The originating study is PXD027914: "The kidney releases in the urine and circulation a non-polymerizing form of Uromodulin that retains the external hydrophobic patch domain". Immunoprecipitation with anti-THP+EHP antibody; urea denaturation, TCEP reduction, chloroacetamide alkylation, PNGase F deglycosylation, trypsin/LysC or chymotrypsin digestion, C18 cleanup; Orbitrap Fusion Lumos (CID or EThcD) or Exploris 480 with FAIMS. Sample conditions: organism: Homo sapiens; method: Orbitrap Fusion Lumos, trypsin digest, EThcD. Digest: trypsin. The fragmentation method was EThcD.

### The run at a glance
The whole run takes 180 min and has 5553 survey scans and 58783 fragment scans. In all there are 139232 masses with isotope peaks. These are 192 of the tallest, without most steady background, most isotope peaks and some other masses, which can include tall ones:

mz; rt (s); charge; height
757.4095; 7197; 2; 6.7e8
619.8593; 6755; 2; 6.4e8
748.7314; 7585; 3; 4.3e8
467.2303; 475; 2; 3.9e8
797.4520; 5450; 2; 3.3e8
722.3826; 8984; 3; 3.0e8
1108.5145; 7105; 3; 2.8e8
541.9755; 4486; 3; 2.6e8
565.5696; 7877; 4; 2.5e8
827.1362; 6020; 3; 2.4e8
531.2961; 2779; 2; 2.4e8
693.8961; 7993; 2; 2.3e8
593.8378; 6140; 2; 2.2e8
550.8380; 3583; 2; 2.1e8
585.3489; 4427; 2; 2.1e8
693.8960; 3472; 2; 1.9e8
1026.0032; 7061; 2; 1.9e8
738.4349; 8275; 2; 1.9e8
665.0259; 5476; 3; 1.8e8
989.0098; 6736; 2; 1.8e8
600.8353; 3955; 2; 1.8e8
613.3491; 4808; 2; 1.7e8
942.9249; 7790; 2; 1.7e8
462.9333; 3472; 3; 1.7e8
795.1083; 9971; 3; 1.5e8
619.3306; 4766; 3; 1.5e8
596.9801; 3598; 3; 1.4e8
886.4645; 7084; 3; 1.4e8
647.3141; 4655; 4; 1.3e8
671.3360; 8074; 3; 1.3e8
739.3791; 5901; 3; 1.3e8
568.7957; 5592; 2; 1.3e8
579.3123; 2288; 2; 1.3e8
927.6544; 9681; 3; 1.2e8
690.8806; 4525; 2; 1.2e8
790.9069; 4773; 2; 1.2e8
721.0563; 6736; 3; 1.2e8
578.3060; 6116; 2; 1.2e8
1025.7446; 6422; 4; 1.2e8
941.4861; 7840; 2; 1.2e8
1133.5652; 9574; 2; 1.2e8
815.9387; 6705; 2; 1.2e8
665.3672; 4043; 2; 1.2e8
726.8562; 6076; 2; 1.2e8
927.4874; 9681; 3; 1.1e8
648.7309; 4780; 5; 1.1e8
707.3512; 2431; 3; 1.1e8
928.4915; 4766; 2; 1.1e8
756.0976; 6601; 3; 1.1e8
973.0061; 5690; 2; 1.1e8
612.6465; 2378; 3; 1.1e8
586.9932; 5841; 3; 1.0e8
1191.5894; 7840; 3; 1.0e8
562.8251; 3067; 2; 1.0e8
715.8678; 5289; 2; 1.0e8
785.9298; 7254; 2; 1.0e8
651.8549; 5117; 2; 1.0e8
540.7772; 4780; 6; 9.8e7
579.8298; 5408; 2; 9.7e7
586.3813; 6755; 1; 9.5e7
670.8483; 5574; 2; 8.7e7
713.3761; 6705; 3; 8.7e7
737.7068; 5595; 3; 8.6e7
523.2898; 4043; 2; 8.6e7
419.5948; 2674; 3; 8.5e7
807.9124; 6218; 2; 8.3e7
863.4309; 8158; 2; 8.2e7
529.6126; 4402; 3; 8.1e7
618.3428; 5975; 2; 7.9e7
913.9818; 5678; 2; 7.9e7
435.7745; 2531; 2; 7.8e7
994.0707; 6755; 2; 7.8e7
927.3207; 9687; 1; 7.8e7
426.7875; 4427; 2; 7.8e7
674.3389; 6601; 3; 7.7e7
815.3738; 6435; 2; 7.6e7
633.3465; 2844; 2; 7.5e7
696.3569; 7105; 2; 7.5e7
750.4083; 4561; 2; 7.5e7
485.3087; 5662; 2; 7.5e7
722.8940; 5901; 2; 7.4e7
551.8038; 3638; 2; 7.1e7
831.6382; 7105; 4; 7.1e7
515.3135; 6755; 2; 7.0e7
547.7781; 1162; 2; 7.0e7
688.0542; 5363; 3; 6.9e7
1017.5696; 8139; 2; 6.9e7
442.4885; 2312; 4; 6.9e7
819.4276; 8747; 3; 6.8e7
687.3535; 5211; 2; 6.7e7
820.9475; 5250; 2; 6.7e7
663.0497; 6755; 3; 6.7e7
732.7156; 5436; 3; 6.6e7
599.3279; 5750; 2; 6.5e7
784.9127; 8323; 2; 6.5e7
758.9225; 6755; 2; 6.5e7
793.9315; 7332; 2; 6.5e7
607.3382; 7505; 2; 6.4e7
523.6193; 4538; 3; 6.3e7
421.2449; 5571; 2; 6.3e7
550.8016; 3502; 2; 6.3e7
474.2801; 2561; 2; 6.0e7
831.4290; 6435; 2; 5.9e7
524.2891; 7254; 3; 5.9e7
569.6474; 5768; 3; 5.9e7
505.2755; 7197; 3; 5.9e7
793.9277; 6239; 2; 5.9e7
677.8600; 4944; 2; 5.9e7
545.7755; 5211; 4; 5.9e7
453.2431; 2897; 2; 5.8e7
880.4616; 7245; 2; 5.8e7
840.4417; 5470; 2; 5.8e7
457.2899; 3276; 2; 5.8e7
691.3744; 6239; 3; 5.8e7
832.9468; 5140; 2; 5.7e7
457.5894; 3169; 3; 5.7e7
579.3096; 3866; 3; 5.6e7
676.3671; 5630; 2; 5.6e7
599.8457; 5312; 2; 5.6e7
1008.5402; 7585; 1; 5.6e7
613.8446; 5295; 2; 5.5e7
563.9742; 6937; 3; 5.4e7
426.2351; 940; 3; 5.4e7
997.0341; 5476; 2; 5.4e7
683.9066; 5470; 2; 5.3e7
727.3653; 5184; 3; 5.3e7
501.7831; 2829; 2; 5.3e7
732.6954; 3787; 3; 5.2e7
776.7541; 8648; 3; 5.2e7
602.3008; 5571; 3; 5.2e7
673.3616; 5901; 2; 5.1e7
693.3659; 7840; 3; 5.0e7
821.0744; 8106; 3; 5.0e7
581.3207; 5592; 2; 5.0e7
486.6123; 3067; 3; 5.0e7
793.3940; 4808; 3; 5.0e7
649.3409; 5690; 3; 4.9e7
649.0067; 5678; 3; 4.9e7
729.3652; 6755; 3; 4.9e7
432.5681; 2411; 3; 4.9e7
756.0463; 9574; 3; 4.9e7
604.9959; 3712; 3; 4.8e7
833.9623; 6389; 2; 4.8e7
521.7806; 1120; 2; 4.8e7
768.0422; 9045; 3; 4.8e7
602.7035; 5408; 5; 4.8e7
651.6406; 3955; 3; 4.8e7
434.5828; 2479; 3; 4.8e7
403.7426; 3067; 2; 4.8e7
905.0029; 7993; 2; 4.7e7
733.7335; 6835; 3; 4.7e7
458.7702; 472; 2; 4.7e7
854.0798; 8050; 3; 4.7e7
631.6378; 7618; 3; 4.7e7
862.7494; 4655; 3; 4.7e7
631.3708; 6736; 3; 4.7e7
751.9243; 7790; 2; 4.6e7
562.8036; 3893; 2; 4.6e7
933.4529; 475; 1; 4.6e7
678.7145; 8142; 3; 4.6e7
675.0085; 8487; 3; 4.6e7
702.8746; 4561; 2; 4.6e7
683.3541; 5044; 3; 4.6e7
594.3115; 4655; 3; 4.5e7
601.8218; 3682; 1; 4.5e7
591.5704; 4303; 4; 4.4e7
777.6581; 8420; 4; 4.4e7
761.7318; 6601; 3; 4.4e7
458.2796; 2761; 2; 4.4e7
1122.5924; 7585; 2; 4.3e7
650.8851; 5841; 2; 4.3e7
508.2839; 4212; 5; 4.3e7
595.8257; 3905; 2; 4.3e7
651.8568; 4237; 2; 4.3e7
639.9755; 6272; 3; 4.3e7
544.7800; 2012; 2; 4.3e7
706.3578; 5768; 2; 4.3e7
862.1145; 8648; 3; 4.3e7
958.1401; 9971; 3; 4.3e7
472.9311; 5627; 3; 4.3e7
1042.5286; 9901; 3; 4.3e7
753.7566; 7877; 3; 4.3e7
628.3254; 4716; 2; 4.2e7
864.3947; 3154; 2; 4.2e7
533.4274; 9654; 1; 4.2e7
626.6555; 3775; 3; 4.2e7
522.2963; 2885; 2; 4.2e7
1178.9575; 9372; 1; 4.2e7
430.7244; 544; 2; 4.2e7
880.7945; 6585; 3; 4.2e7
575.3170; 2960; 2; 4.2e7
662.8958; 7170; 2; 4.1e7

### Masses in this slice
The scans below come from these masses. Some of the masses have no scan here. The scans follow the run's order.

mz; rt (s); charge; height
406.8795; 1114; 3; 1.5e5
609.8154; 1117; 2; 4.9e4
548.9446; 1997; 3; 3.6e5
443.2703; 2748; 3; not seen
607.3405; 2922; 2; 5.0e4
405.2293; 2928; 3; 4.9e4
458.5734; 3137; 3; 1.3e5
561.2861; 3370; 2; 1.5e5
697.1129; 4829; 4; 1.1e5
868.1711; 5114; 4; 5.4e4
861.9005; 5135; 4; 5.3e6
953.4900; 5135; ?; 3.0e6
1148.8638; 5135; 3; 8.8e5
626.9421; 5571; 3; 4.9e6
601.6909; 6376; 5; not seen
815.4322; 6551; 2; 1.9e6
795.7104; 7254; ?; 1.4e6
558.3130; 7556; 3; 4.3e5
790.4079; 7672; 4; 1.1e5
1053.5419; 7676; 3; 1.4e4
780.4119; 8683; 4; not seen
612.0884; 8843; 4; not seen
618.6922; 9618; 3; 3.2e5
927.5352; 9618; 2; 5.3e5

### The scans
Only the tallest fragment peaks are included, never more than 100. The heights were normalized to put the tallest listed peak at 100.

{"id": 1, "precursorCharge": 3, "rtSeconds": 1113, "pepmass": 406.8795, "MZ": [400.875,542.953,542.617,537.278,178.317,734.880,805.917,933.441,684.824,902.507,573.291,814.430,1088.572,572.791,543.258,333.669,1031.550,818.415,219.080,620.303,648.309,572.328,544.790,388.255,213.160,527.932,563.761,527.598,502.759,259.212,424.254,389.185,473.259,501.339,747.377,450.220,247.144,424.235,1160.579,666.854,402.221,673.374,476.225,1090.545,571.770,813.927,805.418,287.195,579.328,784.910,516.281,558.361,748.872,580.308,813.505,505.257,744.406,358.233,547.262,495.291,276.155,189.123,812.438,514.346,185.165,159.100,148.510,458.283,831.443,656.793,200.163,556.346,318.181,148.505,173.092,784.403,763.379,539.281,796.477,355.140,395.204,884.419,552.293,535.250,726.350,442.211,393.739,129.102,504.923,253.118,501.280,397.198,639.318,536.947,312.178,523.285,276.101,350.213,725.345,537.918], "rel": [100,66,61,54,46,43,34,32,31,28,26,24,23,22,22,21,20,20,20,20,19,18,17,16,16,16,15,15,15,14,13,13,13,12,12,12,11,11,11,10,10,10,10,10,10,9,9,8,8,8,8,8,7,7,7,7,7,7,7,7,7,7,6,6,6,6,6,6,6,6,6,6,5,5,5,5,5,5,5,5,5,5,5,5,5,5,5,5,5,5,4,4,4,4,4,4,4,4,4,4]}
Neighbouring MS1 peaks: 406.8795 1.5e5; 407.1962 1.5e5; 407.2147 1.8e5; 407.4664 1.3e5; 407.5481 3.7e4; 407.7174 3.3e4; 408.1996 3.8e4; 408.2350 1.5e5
Fragment matches:
129.10: y1-H2O
287.20: z2
355.14: b3-NH3
400.88: precursor-H2O^3
402.22: z3
424.24: y8^2
473.26: z4
476.23: c4
547.26: c5
572.33: z5
648.31: c6
673.37: z6
744.41: z7
747.38: c7
818.42: c8
831.44: z8
933.44: c9
Peptide: QGWSATVADRK, 0.99

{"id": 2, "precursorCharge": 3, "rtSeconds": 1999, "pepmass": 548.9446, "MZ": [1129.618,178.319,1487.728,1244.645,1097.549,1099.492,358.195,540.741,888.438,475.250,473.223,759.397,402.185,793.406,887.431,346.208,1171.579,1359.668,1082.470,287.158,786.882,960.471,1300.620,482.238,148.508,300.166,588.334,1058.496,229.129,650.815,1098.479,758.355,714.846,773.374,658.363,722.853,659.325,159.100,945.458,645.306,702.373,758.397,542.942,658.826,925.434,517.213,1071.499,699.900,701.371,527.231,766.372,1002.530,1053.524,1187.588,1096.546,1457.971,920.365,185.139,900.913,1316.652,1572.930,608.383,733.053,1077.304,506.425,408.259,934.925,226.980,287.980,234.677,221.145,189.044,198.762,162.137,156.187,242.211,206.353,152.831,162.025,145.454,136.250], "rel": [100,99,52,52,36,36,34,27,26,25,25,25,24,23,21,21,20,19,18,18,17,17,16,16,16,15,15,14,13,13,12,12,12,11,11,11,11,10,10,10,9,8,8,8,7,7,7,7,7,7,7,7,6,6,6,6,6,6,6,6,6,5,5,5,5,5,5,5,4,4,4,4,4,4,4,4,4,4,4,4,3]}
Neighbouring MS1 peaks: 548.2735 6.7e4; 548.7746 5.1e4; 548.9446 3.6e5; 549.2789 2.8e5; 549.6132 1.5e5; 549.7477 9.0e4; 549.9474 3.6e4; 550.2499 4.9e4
Fragment matches:
159.10: z1
287.16: z2
346.21: c3
402.19: z3
475.25: c4
482.24: y12^3
517.21: z4
542.94: precursor-H2O^3
588.33: c5
645.31: z5
650.82: z11^2
658.83: y11^2
659.33: y11^2 13C
701.37: c6-H
702.37: c6
714.85: z12^2
722.85: y12^2
758.36: z13^2
758.40: z6
759.40: c7
766.37: y13^2
887.43: z7
888.44: c8
945.46: z8+H
960.47: y8
1058.50: z9
1129.62: c10
1171.58: z10
1187.59: y10
1244.65: c11
1300.62: z11
1316.65: y11
1359.67: c12
1487.73: c13
Peptide: LSQELNGELKDDQR, 0.99

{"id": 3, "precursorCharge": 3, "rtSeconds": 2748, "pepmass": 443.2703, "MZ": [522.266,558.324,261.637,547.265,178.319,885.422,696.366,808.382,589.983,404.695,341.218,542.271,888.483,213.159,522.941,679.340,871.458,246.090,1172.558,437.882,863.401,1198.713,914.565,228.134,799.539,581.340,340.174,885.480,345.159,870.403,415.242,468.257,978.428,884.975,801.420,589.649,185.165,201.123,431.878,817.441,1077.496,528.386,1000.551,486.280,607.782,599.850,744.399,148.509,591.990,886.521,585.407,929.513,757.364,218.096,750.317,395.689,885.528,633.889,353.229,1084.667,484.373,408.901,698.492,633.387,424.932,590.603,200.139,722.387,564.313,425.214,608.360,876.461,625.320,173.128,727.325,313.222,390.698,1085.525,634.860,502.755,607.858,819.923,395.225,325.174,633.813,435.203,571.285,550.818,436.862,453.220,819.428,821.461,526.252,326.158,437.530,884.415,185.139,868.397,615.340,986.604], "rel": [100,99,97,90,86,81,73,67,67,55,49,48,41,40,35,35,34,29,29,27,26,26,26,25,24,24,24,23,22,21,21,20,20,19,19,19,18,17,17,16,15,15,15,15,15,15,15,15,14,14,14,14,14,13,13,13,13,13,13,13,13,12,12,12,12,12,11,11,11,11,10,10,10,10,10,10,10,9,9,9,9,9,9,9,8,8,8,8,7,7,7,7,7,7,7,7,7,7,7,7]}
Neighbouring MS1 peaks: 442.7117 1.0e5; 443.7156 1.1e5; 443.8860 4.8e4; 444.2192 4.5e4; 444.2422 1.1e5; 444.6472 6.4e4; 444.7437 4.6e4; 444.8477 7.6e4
Fragment matches:
185.17: a2
213.16: b2
415.24: z4
528.39: c5
558.32: y11^2
585.41: c6
607.86: y12^2
608.36: y12^2 13C
698.49: c7
744.40: z7
799.54: c8
801.42: z8
817.44: y8
914.57: c9
929.51: z9
1000.55: z10
1084.67: c11
1198.71: c12
Peptide: LVVAKGLTDAVNK, 0.99

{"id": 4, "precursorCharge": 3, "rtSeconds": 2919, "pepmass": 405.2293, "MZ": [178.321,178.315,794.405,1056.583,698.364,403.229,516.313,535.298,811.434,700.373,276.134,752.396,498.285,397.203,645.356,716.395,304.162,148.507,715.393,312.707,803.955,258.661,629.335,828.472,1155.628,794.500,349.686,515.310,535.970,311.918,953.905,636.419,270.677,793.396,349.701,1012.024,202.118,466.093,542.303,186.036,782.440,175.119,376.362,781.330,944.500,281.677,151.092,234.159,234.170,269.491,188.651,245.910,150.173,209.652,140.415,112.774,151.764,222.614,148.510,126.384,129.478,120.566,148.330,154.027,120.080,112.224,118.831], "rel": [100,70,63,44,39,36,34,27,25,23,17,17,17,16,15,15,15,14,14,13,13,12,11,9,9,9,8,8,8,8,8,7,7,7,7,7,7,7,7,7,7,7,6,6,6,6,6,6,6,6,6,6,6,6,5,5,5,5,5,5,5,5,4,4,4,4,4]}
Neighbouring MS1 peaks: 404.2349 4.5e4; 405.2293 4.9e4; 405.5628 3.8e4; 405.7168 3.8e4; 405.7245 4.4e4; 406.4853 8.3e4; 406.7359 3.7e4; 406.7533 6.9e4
Fragment matches:
175.12: y1
202.12: y3^2
258.66: y4^2
304.16: y2
349.69: b6^2
403.23: y3
498.29: b4
515.31: c4
516.31: y4
629.34: z5
645.36: y5
698.36: b6
700.37: z6
715.39: c6
716.40: y6
828.47: c7
944.50: z8
1056.58: c9
Peptide: RPLMAEIVER, 0.99

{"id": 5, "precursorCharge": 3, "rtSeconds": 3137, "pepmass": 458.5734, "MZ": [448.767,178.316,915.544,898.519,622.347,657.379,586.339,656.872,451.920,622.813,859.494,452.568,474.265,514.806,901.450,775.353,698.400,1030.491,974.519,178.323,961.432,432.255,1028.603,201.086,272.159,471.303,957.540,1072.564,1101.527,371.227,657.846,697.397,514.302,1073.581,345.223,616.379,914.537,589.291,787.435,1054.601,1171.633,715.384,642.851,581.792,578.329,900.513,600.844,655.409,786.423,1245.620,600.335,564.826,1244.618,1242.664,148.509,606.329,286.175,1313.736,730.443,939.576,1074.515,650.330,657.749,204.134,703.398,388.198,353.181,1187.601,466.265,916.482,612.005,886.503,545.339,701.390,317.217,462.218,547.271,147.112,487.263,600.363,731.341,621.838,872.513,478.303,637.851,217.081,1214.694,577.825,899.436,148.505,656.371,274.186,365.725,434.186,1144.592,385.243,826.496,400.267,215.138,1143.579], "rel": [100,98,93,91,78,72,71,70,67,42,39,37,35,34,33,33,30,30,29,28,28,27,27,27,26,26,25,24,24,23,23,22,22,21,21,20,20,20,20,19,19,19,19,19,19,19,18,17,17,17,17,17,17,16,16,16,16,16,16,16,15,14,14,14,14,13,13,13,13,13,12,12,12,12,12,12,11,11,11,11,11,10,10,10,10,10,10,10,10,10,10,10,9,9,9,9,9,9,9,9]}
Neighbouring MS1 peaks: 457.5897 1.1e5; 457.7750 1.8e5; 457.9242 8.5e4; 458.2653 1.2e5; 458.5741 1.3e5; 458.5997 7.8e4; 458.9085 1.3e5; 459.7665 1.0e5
Fragment matches:
147.11: y1
204.13: y2
274.19: c2
317.22: y3
345.22: c3
452.57: precursor-H2O^3
474.27: c4
589.29: c5
600.36: z5
616.38: y5
622.81: c11^2
715.38: z6
775.35: c7
786.42: z7
787.44: z7+H
901.45: z8
961.43: c8
1030.49: z9
1074.52: c9
1101.53: z10
1187.60: c10
1244.62: c11
1245.62: c11 13C
Peptide: QKAEDADWLIGK, 0.99

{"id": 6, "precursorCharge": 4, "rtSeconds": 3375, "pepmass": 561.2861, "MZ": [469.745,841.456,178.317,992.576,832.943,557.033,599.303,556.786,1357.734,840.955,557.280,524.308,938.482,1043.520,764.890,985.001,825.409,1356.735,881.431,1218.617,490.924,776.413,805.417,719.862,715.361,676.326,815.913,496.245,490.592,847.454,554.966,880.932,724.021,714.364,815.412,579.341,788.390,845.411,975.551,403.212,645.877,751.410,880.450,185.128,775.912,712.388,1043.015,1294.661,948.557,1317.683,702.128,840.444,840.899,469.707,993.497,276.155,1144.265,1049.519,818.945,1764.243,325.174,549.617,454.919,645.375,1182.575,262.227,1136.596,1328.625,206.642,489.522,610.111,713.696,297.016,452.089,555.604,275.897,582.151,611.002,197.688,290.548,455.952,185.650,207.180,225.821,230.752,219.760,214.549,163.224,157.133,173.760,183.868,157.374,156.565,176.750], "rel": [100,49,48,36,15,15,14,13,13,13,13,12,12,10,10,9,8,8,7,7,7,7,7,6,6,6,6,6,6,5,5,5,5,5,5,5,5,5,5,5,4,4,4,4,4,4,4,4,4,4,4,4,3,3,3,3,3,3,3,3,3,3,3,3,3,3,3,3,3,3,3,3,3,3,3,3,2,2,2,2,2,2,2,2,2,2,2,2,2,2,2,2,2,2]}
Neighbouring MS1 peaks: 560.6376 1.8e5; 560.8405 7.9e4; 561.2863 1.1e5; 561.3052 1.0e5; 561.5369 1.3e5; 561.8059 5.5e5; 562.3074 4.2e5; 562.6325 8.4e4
Fragment matches:
403.21: z8^2
556.79: precursor-H2O^4
557.03: precursor-NH3^4
557.28: precursor-NH3^4 13C
714.36: z14^2
715.36: c6
719.86: c13^2
764.89: z15^2
788.39: c14^2
805.42: z8
815.41: z16^2
815.91: z16^2 13C
845.41: c16^2
880.93: c17^2
881.43: c17^2 13C
985.00: z19^2
1043.02: c20^2
1043.52: c20^2 13C
1049.52: z20^2
1294.66: c11
Peptide: QELPETTLDHLSGHGGAQPVR, 0.98

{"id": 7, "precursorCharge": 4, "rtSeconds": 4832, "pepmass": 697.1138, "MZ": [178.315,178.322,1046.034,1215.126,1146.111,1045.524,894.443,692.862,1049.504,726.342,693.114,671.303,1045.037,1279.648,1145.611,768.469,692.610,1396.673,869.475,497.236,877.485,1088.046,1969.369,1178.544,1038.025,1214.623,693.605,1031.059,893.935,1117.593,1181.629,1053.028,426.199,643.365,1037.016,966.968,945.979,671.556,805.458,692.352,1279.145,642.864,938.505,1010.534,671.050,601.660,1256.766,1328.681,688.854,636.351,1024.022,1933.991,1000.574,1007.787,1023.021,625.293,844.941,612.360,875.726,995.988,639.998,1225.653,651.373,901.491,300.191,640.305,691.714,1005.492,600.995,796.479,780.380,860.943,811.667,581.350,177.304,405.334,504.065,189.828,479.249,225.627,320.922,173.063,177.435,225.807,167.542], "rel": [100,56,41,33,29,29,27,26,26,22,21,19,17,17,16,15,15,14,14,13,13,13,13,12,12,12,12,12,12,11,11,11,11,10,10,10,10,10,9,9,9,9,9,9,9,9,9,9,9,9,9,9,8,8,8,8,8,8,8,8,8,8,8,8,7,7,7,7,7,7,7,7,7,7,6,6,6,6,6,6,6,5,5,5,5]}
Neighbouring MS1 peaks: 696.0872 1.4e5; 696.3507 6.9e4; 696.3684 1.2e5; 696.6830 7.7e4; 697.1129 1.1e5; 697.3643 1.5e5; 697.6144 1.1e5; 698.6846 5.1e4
Fragment matches:
426.20: c4
497.24: c5
612.36: z5
625.29: c7
642.86: z12^2
643.37: z12^2 13C
692.61: precursor-H2O^4
692.86: precursor-NH3^4
693.11: precursor-NH3^4 13C
726.34: c8
780.38: c16^2
796.48: z7
869.48: z16^2
877.49: y16^2
893.94: c18^2
995.99: c20^2
1000.57: z9
1031.06: z19^2
1049.50: c11
1088.05: c22^2
1145.61: z22^2
1146.11: z22^2 13C
1178.54: c12
1214.62: c24^2
1215.13: c24^2 13C
1279.15: c25^2
1279.65: c25^2 13C
1328.68: c26^2
Peptide: YGTSAGATSVHELPNGVQFGLARPEVK, 0.99

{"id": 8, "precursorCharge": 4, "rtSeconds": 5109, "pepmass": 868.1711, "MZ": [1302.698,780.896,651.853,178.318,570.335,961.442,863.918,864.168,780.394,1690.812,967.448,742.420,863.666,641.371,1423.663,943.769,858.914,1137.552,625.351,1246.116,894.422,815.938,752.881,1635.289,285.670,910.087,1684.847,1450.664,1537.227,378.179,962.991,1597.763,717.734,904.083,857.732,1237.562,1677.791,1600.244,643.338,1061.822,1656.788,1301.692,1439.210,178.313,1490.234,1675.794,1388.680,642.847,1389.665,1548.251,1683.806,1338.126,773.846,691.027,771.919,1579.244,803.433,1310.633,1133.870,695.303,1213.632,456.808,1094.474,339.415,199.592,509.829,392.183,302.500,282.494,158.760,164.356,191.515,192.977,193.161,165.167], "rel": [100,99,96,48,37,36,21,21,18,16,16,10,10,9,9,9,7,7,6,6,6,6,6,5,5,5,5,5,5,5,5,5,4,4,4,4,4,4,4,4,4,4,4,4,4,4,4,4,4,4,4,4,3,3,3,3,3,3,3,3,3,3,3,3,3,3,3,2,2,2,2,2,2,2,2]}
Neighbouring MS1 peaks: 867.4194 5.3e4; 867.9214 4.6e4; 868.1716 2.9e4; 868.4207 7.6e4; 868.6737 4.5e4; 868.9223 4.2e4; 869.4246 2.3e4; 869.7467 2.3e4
Fragment matches:
285.67: y5^2
378.18: c3
570.34: y5
625.35: z6
641.37: y6
695.30: c6
742.42: y7
863.67: precursor-H2O^4
863.92: precursor-NH3^4
864.17: precursor-NH3^4 13C
894.42: c16^2
962.99: y19^2
1237.56: c23^2
1246.12: z25^2
1310.63: z26^2
1388.68: z27^2
1423.66: c27^2
1439.21: z28^2
1450.66: b28^2
1597.76: z31^2
1600.24: c31^2
1656.79: c32^2
1684.85: z17+H
Peptide: MQTDTTRENPQGSVPQAADSNLDLSATAPGQLR, 0.90

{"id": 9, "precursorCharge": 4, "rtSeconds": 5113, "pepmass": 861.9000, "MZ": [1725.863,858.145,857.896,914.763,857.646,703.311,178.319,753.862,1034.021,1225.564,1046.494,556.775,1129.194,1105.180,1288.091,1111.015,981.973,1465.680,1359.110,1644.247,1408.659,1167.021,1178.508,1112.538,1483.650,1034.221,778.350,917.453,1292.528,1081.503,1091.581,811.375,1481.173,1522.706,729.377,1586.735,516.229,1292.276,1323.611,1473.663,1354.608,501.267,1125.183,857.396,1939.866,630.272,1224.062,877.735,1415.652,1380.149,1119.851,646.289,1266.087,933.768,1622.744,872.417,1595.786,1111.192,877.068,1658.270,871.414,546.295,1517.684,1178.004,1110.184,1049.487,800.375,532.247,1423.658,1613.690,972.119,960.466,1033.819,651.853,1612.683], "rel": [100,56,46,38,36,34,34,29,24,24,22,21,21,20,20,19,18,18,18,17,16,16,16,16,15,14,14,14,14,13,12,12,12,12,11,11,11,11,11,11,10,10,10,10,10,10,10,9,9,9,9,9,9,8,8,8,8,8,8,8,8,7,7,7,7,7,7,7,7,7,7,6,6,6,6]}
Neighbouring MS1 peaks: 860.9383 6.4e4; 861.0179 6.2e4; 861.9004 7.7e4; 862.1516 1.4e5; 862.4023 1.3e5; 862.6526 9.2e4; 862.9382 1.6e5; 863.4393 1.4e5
Fragment matches:
501.27: c5
516.23: z4
532.25: y4
546.30: c10^2
556.78: y10^2
630.27: z5
646.29: y5
703.31: y6
729.38: c7
753.86: c14^2
778.35: b21^3
800.38: z7
811.38: c15^2
857.40: precursor-H2O^4
857.65: precursor-NH3^4
857.90: precursor-NH3^4 13C
858.15: precursor-NH3^4 13C2
871.41: z8
872.42: z8+H
877.07: b24^3
914.76: b25^3
917.45: c17^2
933.77: b26^3
981.97: c18^2
1046.49: c19^2
1081.50: z29^3
1091.58: c10
1105.18: z30^3
1111.02: c20^2
1112.54: y10
1167.02: b21^2
1178.00: z21^2
1178.51: z21^2 13C
1224.06: c22^2
1225.56: z11
1288.09: c23^2
1323.61: c24^2
1354.61: z12
1359.11: z24^2
1380.15: c25^2
1408.66: c26^2
1415.65: z25^2
1423.66: y25^2
1465.68: c27^2
1481.17: y26^2
1483.65: z13
1522.71: c28^2
1586.74: c29^2
1612.68: z14
1613.69: z14 13C
1644.25: c30^2
1939.87: z17
Peptide: DAIPSDLKPHDENGDVIEEEEPQALGNNQDR, 0.99

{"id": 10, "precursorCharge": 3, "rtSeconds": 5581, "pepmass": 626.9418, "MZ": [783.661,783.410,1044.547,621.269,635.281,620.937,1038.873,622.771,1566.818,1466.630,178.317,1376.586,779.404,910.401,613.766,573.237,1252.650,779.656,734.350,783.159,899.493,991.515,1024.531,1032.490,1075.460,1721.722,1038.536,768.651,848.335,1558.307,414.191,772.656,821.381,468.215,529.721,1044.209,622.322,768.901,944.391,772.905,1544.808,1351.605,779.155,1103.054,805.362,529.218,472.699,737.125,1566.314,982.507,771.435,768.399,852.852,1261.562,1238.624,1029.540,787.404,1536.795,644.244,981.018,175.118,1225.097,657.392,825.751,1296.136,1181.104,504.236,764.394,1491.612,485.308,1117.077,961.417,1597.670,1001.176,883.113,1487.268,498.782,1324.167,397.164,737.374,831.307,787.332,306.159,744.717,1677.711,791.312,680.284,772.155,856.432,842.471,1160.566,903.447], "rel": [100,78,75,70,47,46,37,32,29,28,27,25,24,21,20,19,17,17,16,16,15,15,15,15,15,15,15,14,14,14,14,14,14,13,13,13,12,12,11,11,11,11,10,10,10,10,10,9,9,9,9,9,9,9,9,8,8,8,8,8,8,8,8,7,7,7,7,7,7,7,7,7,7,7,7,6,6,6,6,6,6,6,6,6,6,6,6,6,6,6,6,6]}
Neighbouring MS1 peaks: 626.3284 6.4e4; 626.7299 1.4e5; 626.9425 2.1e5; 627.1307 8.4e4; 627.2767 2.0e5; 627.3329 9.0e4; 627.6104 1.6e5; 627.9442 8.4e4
Fragment matches:
175.12: y1
306.16: y2
397.16: b3
414.19: c3
468.22: y8^2
472.70: b8^2
504.24: z4
529.22: c4
529.72: b9^2
573.24: b10^2
613.77: b11-H2O^2
620.94: precursor-H2O^3
621.27: precursor-NH3^3
622.77: b11^2
635.28: y5
644.24: c5
680.28: b12^2
734.35: y6
787.33: b14^2
791.31: c6
805.36: z7
821.38: y7
831.31: b7
848.34: c7
852.85: b15^2
944.39: b8
961.42: c8
1032.49: z9
1075.46: c9
1261.56: c11
1351.61: z12
1376.59: c12
1466.63: z13
1491.61: c13
1597.67: z14
1721.72: c15
Peptide: QHMDDFGLNSVDDVMR, 0.99

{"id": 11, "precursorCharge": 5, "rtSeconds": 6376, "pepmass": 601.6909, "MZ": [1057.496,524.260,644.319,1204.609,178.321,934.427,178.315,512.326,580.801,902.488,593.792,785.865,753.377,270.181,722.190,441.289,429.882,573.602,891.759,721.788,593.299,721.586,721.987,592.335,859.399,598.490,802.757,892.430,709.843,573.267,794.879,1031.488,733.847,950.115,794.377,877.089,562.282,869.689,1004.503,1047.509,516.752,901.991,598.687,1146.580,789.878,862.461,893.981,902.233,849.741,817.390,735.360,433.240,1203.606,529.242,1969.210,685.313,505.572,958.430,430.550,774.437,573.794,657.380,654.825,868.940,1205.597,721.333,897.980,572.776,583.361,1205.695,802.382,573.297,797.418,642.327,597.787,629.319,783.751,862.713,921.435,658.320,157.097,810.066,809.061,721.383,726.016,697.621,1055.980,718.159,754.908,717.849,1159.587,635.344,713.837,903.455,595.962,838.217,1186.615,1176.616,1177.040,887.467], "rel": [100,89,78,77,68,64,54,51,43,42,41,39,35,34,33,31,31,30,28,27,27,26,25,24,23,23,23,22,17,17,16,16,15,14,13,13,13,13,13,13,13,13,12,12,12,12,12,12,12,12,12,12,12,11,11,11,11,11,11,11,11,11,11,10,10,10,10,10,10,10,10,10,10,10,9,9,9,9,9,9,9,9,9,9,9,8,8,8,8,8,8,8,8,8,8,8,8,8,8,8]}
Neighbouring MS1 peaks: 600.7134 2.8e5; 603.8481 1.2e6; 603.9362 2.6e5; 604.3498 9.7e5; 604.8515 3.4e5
Fragment matches:
429.88: y11^3
572.78: c10^2
573.27: b16^3
573.60: b16^3 13C
629.32: c11^2
644.32: y11^2
709.84: z12^2
713.84: b13^2
717.85: y12^2
785.87: b15^2
789.88: y14^2
794.38: c15^2
794.88: c15^2 13C
809.06: y22^3
817.39: z15^2
859.40: b16^2
891.76: c24^3
1031.49: z19^2
Peptide: ADQQHHLPEAIDASGFPDYLEALHSSR, 0.90

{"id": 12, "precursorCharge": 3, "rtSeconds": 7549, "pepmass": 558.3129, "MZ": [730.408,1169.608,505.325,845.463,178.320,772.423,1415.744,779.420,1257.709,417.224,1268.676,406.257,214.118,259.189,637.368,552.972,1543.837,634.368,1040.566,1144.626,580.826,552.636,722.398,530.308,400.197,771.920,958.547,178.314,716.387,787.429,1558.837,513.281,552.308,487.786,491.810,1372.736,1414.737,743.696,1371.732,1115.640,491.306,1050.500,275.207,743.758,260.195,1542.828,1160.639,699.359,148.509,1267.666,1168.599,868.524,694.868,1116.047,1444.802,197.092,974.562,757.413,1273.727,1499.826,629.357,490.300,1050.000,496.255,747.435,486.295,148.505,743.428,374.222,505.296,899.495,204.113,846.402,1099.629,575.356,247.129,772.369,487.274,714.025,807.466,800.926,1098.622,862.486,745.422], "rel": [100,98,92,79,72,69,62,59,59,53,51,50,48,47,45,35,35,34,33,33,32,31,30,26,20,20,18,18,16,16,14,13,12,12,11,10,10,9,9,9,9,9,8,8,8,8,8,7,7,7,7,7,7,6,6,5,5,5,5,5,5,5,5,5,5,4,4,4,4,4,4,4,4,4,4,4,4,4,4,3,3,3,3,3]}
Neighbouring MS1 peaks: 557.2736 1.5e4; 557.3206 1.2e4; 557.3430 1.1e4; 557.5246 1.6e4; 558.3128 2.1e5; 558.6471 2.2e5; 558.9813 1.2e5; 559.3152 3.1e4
Fragment matches:
197.09: b2-NH3
214.12: b2
259.19: z2
260.20: z2+H
275.21: y2
374.22: y6^2
400.20: b3
406.26: z3
417.22: c3
487.27: y11^3
487.79: y8^2
496.26: b4-NH3
505.33: z4
513.28: b4
530.31: c4
552.31: precursor-H2O^3
552.64: precursor-NH3^3
552.97: precursor-NH3^3 13C
580.83: y9^2
629.36: z10^2
634.37: z5
637.37: y10^2
699.36: b5
716.39: c5
722.40: z11^2
730.41: y11^2
747.44: y6
772.42: c12^2
779.42: z12^2
787.43: y12^2
845.46: z7
958.55: z8
974.56: y8
1040.57: c8
1144.63: z9
1160.64: y9
1168.60: c9-H
1169.61: c9
1257.71: z10
1267.67: c10-H
1268.68: c10
1273.73: y10
1414.74: c11-H
1415.74: c11
1444.80: z11+H
1542.83: c12-H
1543.84: c12
1558.84: z12+H
Peptide: VNWLWINPEVFKK, 0.99

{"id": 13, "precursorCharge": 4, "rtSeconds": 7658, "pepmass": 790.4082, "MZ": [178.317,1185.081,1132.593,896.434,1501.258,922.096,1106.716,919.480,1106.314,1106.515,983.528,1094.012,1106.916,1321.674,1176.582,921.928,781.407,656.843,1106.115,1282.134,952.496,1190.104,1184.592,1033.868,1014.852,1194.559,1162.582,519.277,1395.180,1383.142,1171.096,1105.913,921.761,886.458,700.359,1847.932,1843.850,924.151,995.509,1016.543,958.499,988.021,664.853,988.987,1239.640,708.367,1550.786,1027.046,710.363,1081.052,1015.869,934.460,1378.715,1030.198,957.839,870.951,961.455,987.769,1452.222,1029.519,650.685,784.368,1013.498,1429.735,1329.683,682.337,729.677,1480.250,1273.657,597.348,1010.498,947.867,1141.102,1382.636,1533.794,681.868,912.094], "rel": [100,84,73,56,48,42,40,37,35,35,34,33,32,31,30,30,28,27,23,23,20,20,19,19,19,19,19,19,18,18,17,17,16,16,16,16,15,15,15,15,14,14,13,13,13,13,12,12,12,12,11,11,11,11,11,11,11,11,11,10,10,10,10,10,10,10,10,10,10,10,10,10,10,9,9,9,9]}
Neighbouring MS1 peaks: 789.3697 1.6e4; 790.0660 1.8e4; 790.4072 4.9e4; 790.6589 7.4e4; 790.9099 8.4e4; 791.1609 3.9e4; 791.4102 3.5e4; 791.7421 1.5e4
Fragment matches:
519.28: c5
597.35: z5
656.84: z11^2
664.85: y11^2
682.34: c6
700.36: z12^2
708.37: y12^2
781.41: c7
870.95: y15^2
886.46: y23^3
896.43: c8
919.48: z16^2
924.15: y24^3
952.50: z25^3
957.84: y25^3
983.53: z17^2
995.51: b27^3
1027.05: z18^2
1081.05: c20^2
1106.52: c10-H
1132.59: z20^2
1190.10: z21^2
1194.56: c11
1239.64: z22^2
1282.13: c23^2
1395.18: c25^2
1501.26: c27^2
1847.93: c17
Peptide: TGETIYVDNPSKLPDLSAIEDMREPIVR, 0.99

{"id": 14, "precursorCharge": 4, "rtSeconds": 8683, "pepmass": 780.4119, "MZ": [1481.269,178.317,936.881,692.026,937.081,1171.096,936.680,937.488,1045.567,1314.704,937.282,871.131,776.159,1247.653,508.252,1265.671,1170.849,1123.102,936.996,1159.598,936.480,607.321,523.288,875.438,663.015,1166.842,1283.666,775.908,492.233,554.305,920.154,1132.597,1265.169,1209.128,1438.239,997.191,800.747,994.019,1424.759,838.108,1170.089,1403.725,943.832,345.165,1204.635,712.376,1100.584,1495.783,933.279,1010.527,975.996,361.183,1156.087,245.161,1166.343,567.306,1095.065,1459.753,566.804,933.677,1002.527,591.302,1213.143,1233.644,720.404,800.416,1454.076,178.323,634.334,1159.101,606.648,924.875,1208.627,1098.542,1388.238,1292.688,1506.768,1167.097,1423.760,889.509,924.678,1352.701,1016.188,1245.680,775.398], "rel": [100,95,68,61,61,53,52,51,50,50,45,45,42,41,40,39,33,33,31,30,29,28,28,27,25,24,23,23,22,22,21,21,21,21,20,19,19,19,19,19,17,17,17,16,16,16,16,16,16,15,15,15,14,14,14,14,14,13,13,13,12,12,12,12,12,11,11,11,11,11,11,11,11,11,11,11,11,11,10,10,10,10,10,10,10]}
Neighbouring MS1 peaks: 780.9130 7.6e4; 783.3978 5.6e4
Fragment matches:
245.16: c2
345.17: z3
361.18: y3
492.23: z4
508.25: y4
523.29: y9^2
554.31: c5
566.80: y10^2
567.31: y10^2 13C
591.30: z5
607.32: y5
663.02: b19^3
692.03: b20^3
712.38: c7
720.40: y6
775.91: precursor-H2O^4
776.16: precursor-NH3^4
800.42: b23^3
800.75: b23^3 13C
838.11: b24^3
871.13: b25^3
875.44: c8
920.15: b26^3
937.00: z18^2
943.83: b27^3
994.02: b19^2
1002.53: c19^2
1010.53: z19^2
1045.57: y9
1100.58: c10
1123.10: z21^2
1132.60: y10
1159.10: c22^2
1159.60: c22^2 13C
1204.64: z22^2
1208.63: c23^2
1209.13: c23^2 13C
1245.68: y11
1247.65: c11
1265.17: c24^2
1265.67: c24^2 13C
1283.67: z24^2
1314.70: c25^2
1388.24: c26^2
1423.76: c27^2
1438.24: z27^2
1481.27: c28^2
Peptide: NLATHTGYKPFSVESLAGLSPEVLVFADR, 0.99

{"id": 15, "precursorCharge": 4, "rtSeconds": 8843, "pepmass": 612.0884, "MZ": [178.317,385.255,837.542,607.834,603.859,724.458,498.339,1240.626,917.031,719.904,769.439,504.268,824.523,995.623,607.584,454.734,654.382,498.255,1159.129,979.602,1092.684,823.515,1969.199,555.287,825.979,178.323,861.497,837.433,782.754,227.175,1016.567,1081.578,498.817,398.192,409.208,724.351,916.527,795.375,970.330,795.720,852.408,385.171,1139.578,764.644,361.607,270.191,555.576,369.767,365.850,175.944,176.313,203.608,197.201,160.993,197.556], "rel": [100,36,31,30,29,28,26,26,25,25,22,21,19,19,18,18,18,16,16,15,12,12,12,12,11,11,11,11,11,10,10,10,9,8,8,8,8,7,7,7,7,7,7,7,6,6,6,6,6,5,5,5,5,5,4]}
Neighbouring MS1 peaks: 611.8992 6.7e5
Fragment matches:
398.19: b7^2
454.73: b8^2
498.34: y4-NH3
504.27: b9^2
603.86: z10^2
607.58: precursor-H2O^4
607.83: precursor-NH3^4
654.38: z11^2
719.90: y12^2
769.44: y13^2
795.38: b7
825.98: y14^2
861.50: y15^2
916.53: y16-H2O^2
1016.57: z18^2
1139.58: c10
1240.63: c11
Peptide: HYPTPQALVDTYINGLFVLRK, 0.90

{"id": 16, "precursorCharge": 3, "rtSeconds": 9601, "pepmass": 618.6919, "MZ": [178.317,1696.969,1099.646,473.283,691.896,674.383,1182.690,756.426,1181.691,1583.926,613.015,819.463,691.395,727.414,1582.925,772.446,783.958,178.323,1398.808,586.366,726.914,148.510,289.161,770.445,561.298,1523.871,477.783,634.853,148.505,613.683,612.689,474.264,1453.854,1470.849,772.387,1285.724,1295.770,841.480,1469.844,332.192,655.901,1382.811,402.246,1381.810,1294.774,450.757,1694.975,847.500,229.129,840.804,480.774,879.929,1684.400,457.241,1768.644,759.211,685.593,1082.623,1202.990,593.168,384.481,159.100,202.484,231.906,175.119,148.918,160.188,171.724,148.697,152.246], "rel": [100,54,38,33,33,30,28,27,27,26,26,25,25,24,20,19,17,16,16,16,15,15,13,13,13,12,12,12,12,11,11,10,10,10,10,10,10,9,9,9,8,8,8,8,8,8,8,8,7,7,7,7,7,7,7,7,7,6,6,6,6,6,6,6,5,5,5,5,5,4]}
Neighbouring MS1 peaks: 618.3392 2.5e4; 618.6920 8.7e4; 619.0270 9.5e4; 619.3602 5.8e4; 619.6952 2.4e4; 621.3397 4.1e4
Fragment matches:
159.10: z1
175.12: y1
289.16: y2
332.19: c3
402.25: y3
450.76: y7^2
457.24: b5
473.28: y4
474.26: c5
561.30: c6
586.37: y5
612.69: precursor-H2O^3
613.02: precursor-NH3^3
655.90: y11^2
674.38: c7
756.43: z6
770.45: b8
772.45: y6
819.46: z15^2
841.48: b9
1082.62: b11
1099.65: c11
1181.69: z10
1182.69: z10+H
1285.72: c12
1294.77: z11
1295.77: z11 13C
1382.81: z12+H
1398.81: c13
1453.85: z13+H
1469.84: c14
1470.85: c14 13C
1523.87: z14
1582.93: c15
1583.93: c15 13C
1696.97: c16
Peptide: ISNAASIIALQWLALNR, 0.99

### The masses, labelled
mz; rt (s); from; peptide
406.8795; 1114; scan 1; QGWSATVADRK
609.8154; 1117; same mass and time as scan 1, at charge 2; QGWSATVADRK
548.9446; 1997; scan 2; LSQELNGELKDDQR
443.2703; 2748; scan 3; LVVAKGLTDAVNK
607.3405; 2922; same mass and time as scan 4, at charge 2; RPLMAEIVER
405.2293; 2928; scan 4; RPLMAEIVER
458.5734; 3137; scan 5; QKAEDADWLIGK
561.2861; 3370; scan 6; QELPETTLDHLSGHGGAQPVR
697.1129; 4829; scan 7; YGTSAGATSVHELPNGVQFGLARPEVK
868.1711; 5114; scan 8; MQTDTTRENPQGSVPQAADSNLDLSATAPGQLR
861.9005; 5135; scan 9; DAIPSDLKPHDENGDVIEEEEPQALGNNQDR
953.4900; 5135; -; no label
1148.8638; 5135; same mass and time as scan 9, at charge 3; DAIPSDLKPHDENGDVIEEEEPQALGNNQDR
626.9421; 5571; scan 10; QHMDDFGLNSVDDVMR
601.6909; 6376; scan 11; ADQQHHLPEAIDASGFPDYLEALHSSR
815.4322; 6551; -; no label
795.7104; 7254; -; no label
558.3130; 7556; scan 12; VNWLWINPEVFKK
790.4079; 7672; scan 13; TGETIYVDNPSKLPDLSAIEDMREPIVR
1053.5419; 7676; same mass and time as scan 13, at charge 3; TGETIYVDNPSKLPDLSAIEDMREPIVR
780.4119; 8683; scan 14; NLATHTGYKPFSVESLAGLSPEVLVFADR
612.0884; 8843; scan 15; HYPTPQALVDTYINGLFVLRK
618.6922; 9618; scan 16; ISNAASIIALQWLALNR
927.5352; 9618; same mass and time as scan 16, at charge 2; ISNAASIIALQWLALNR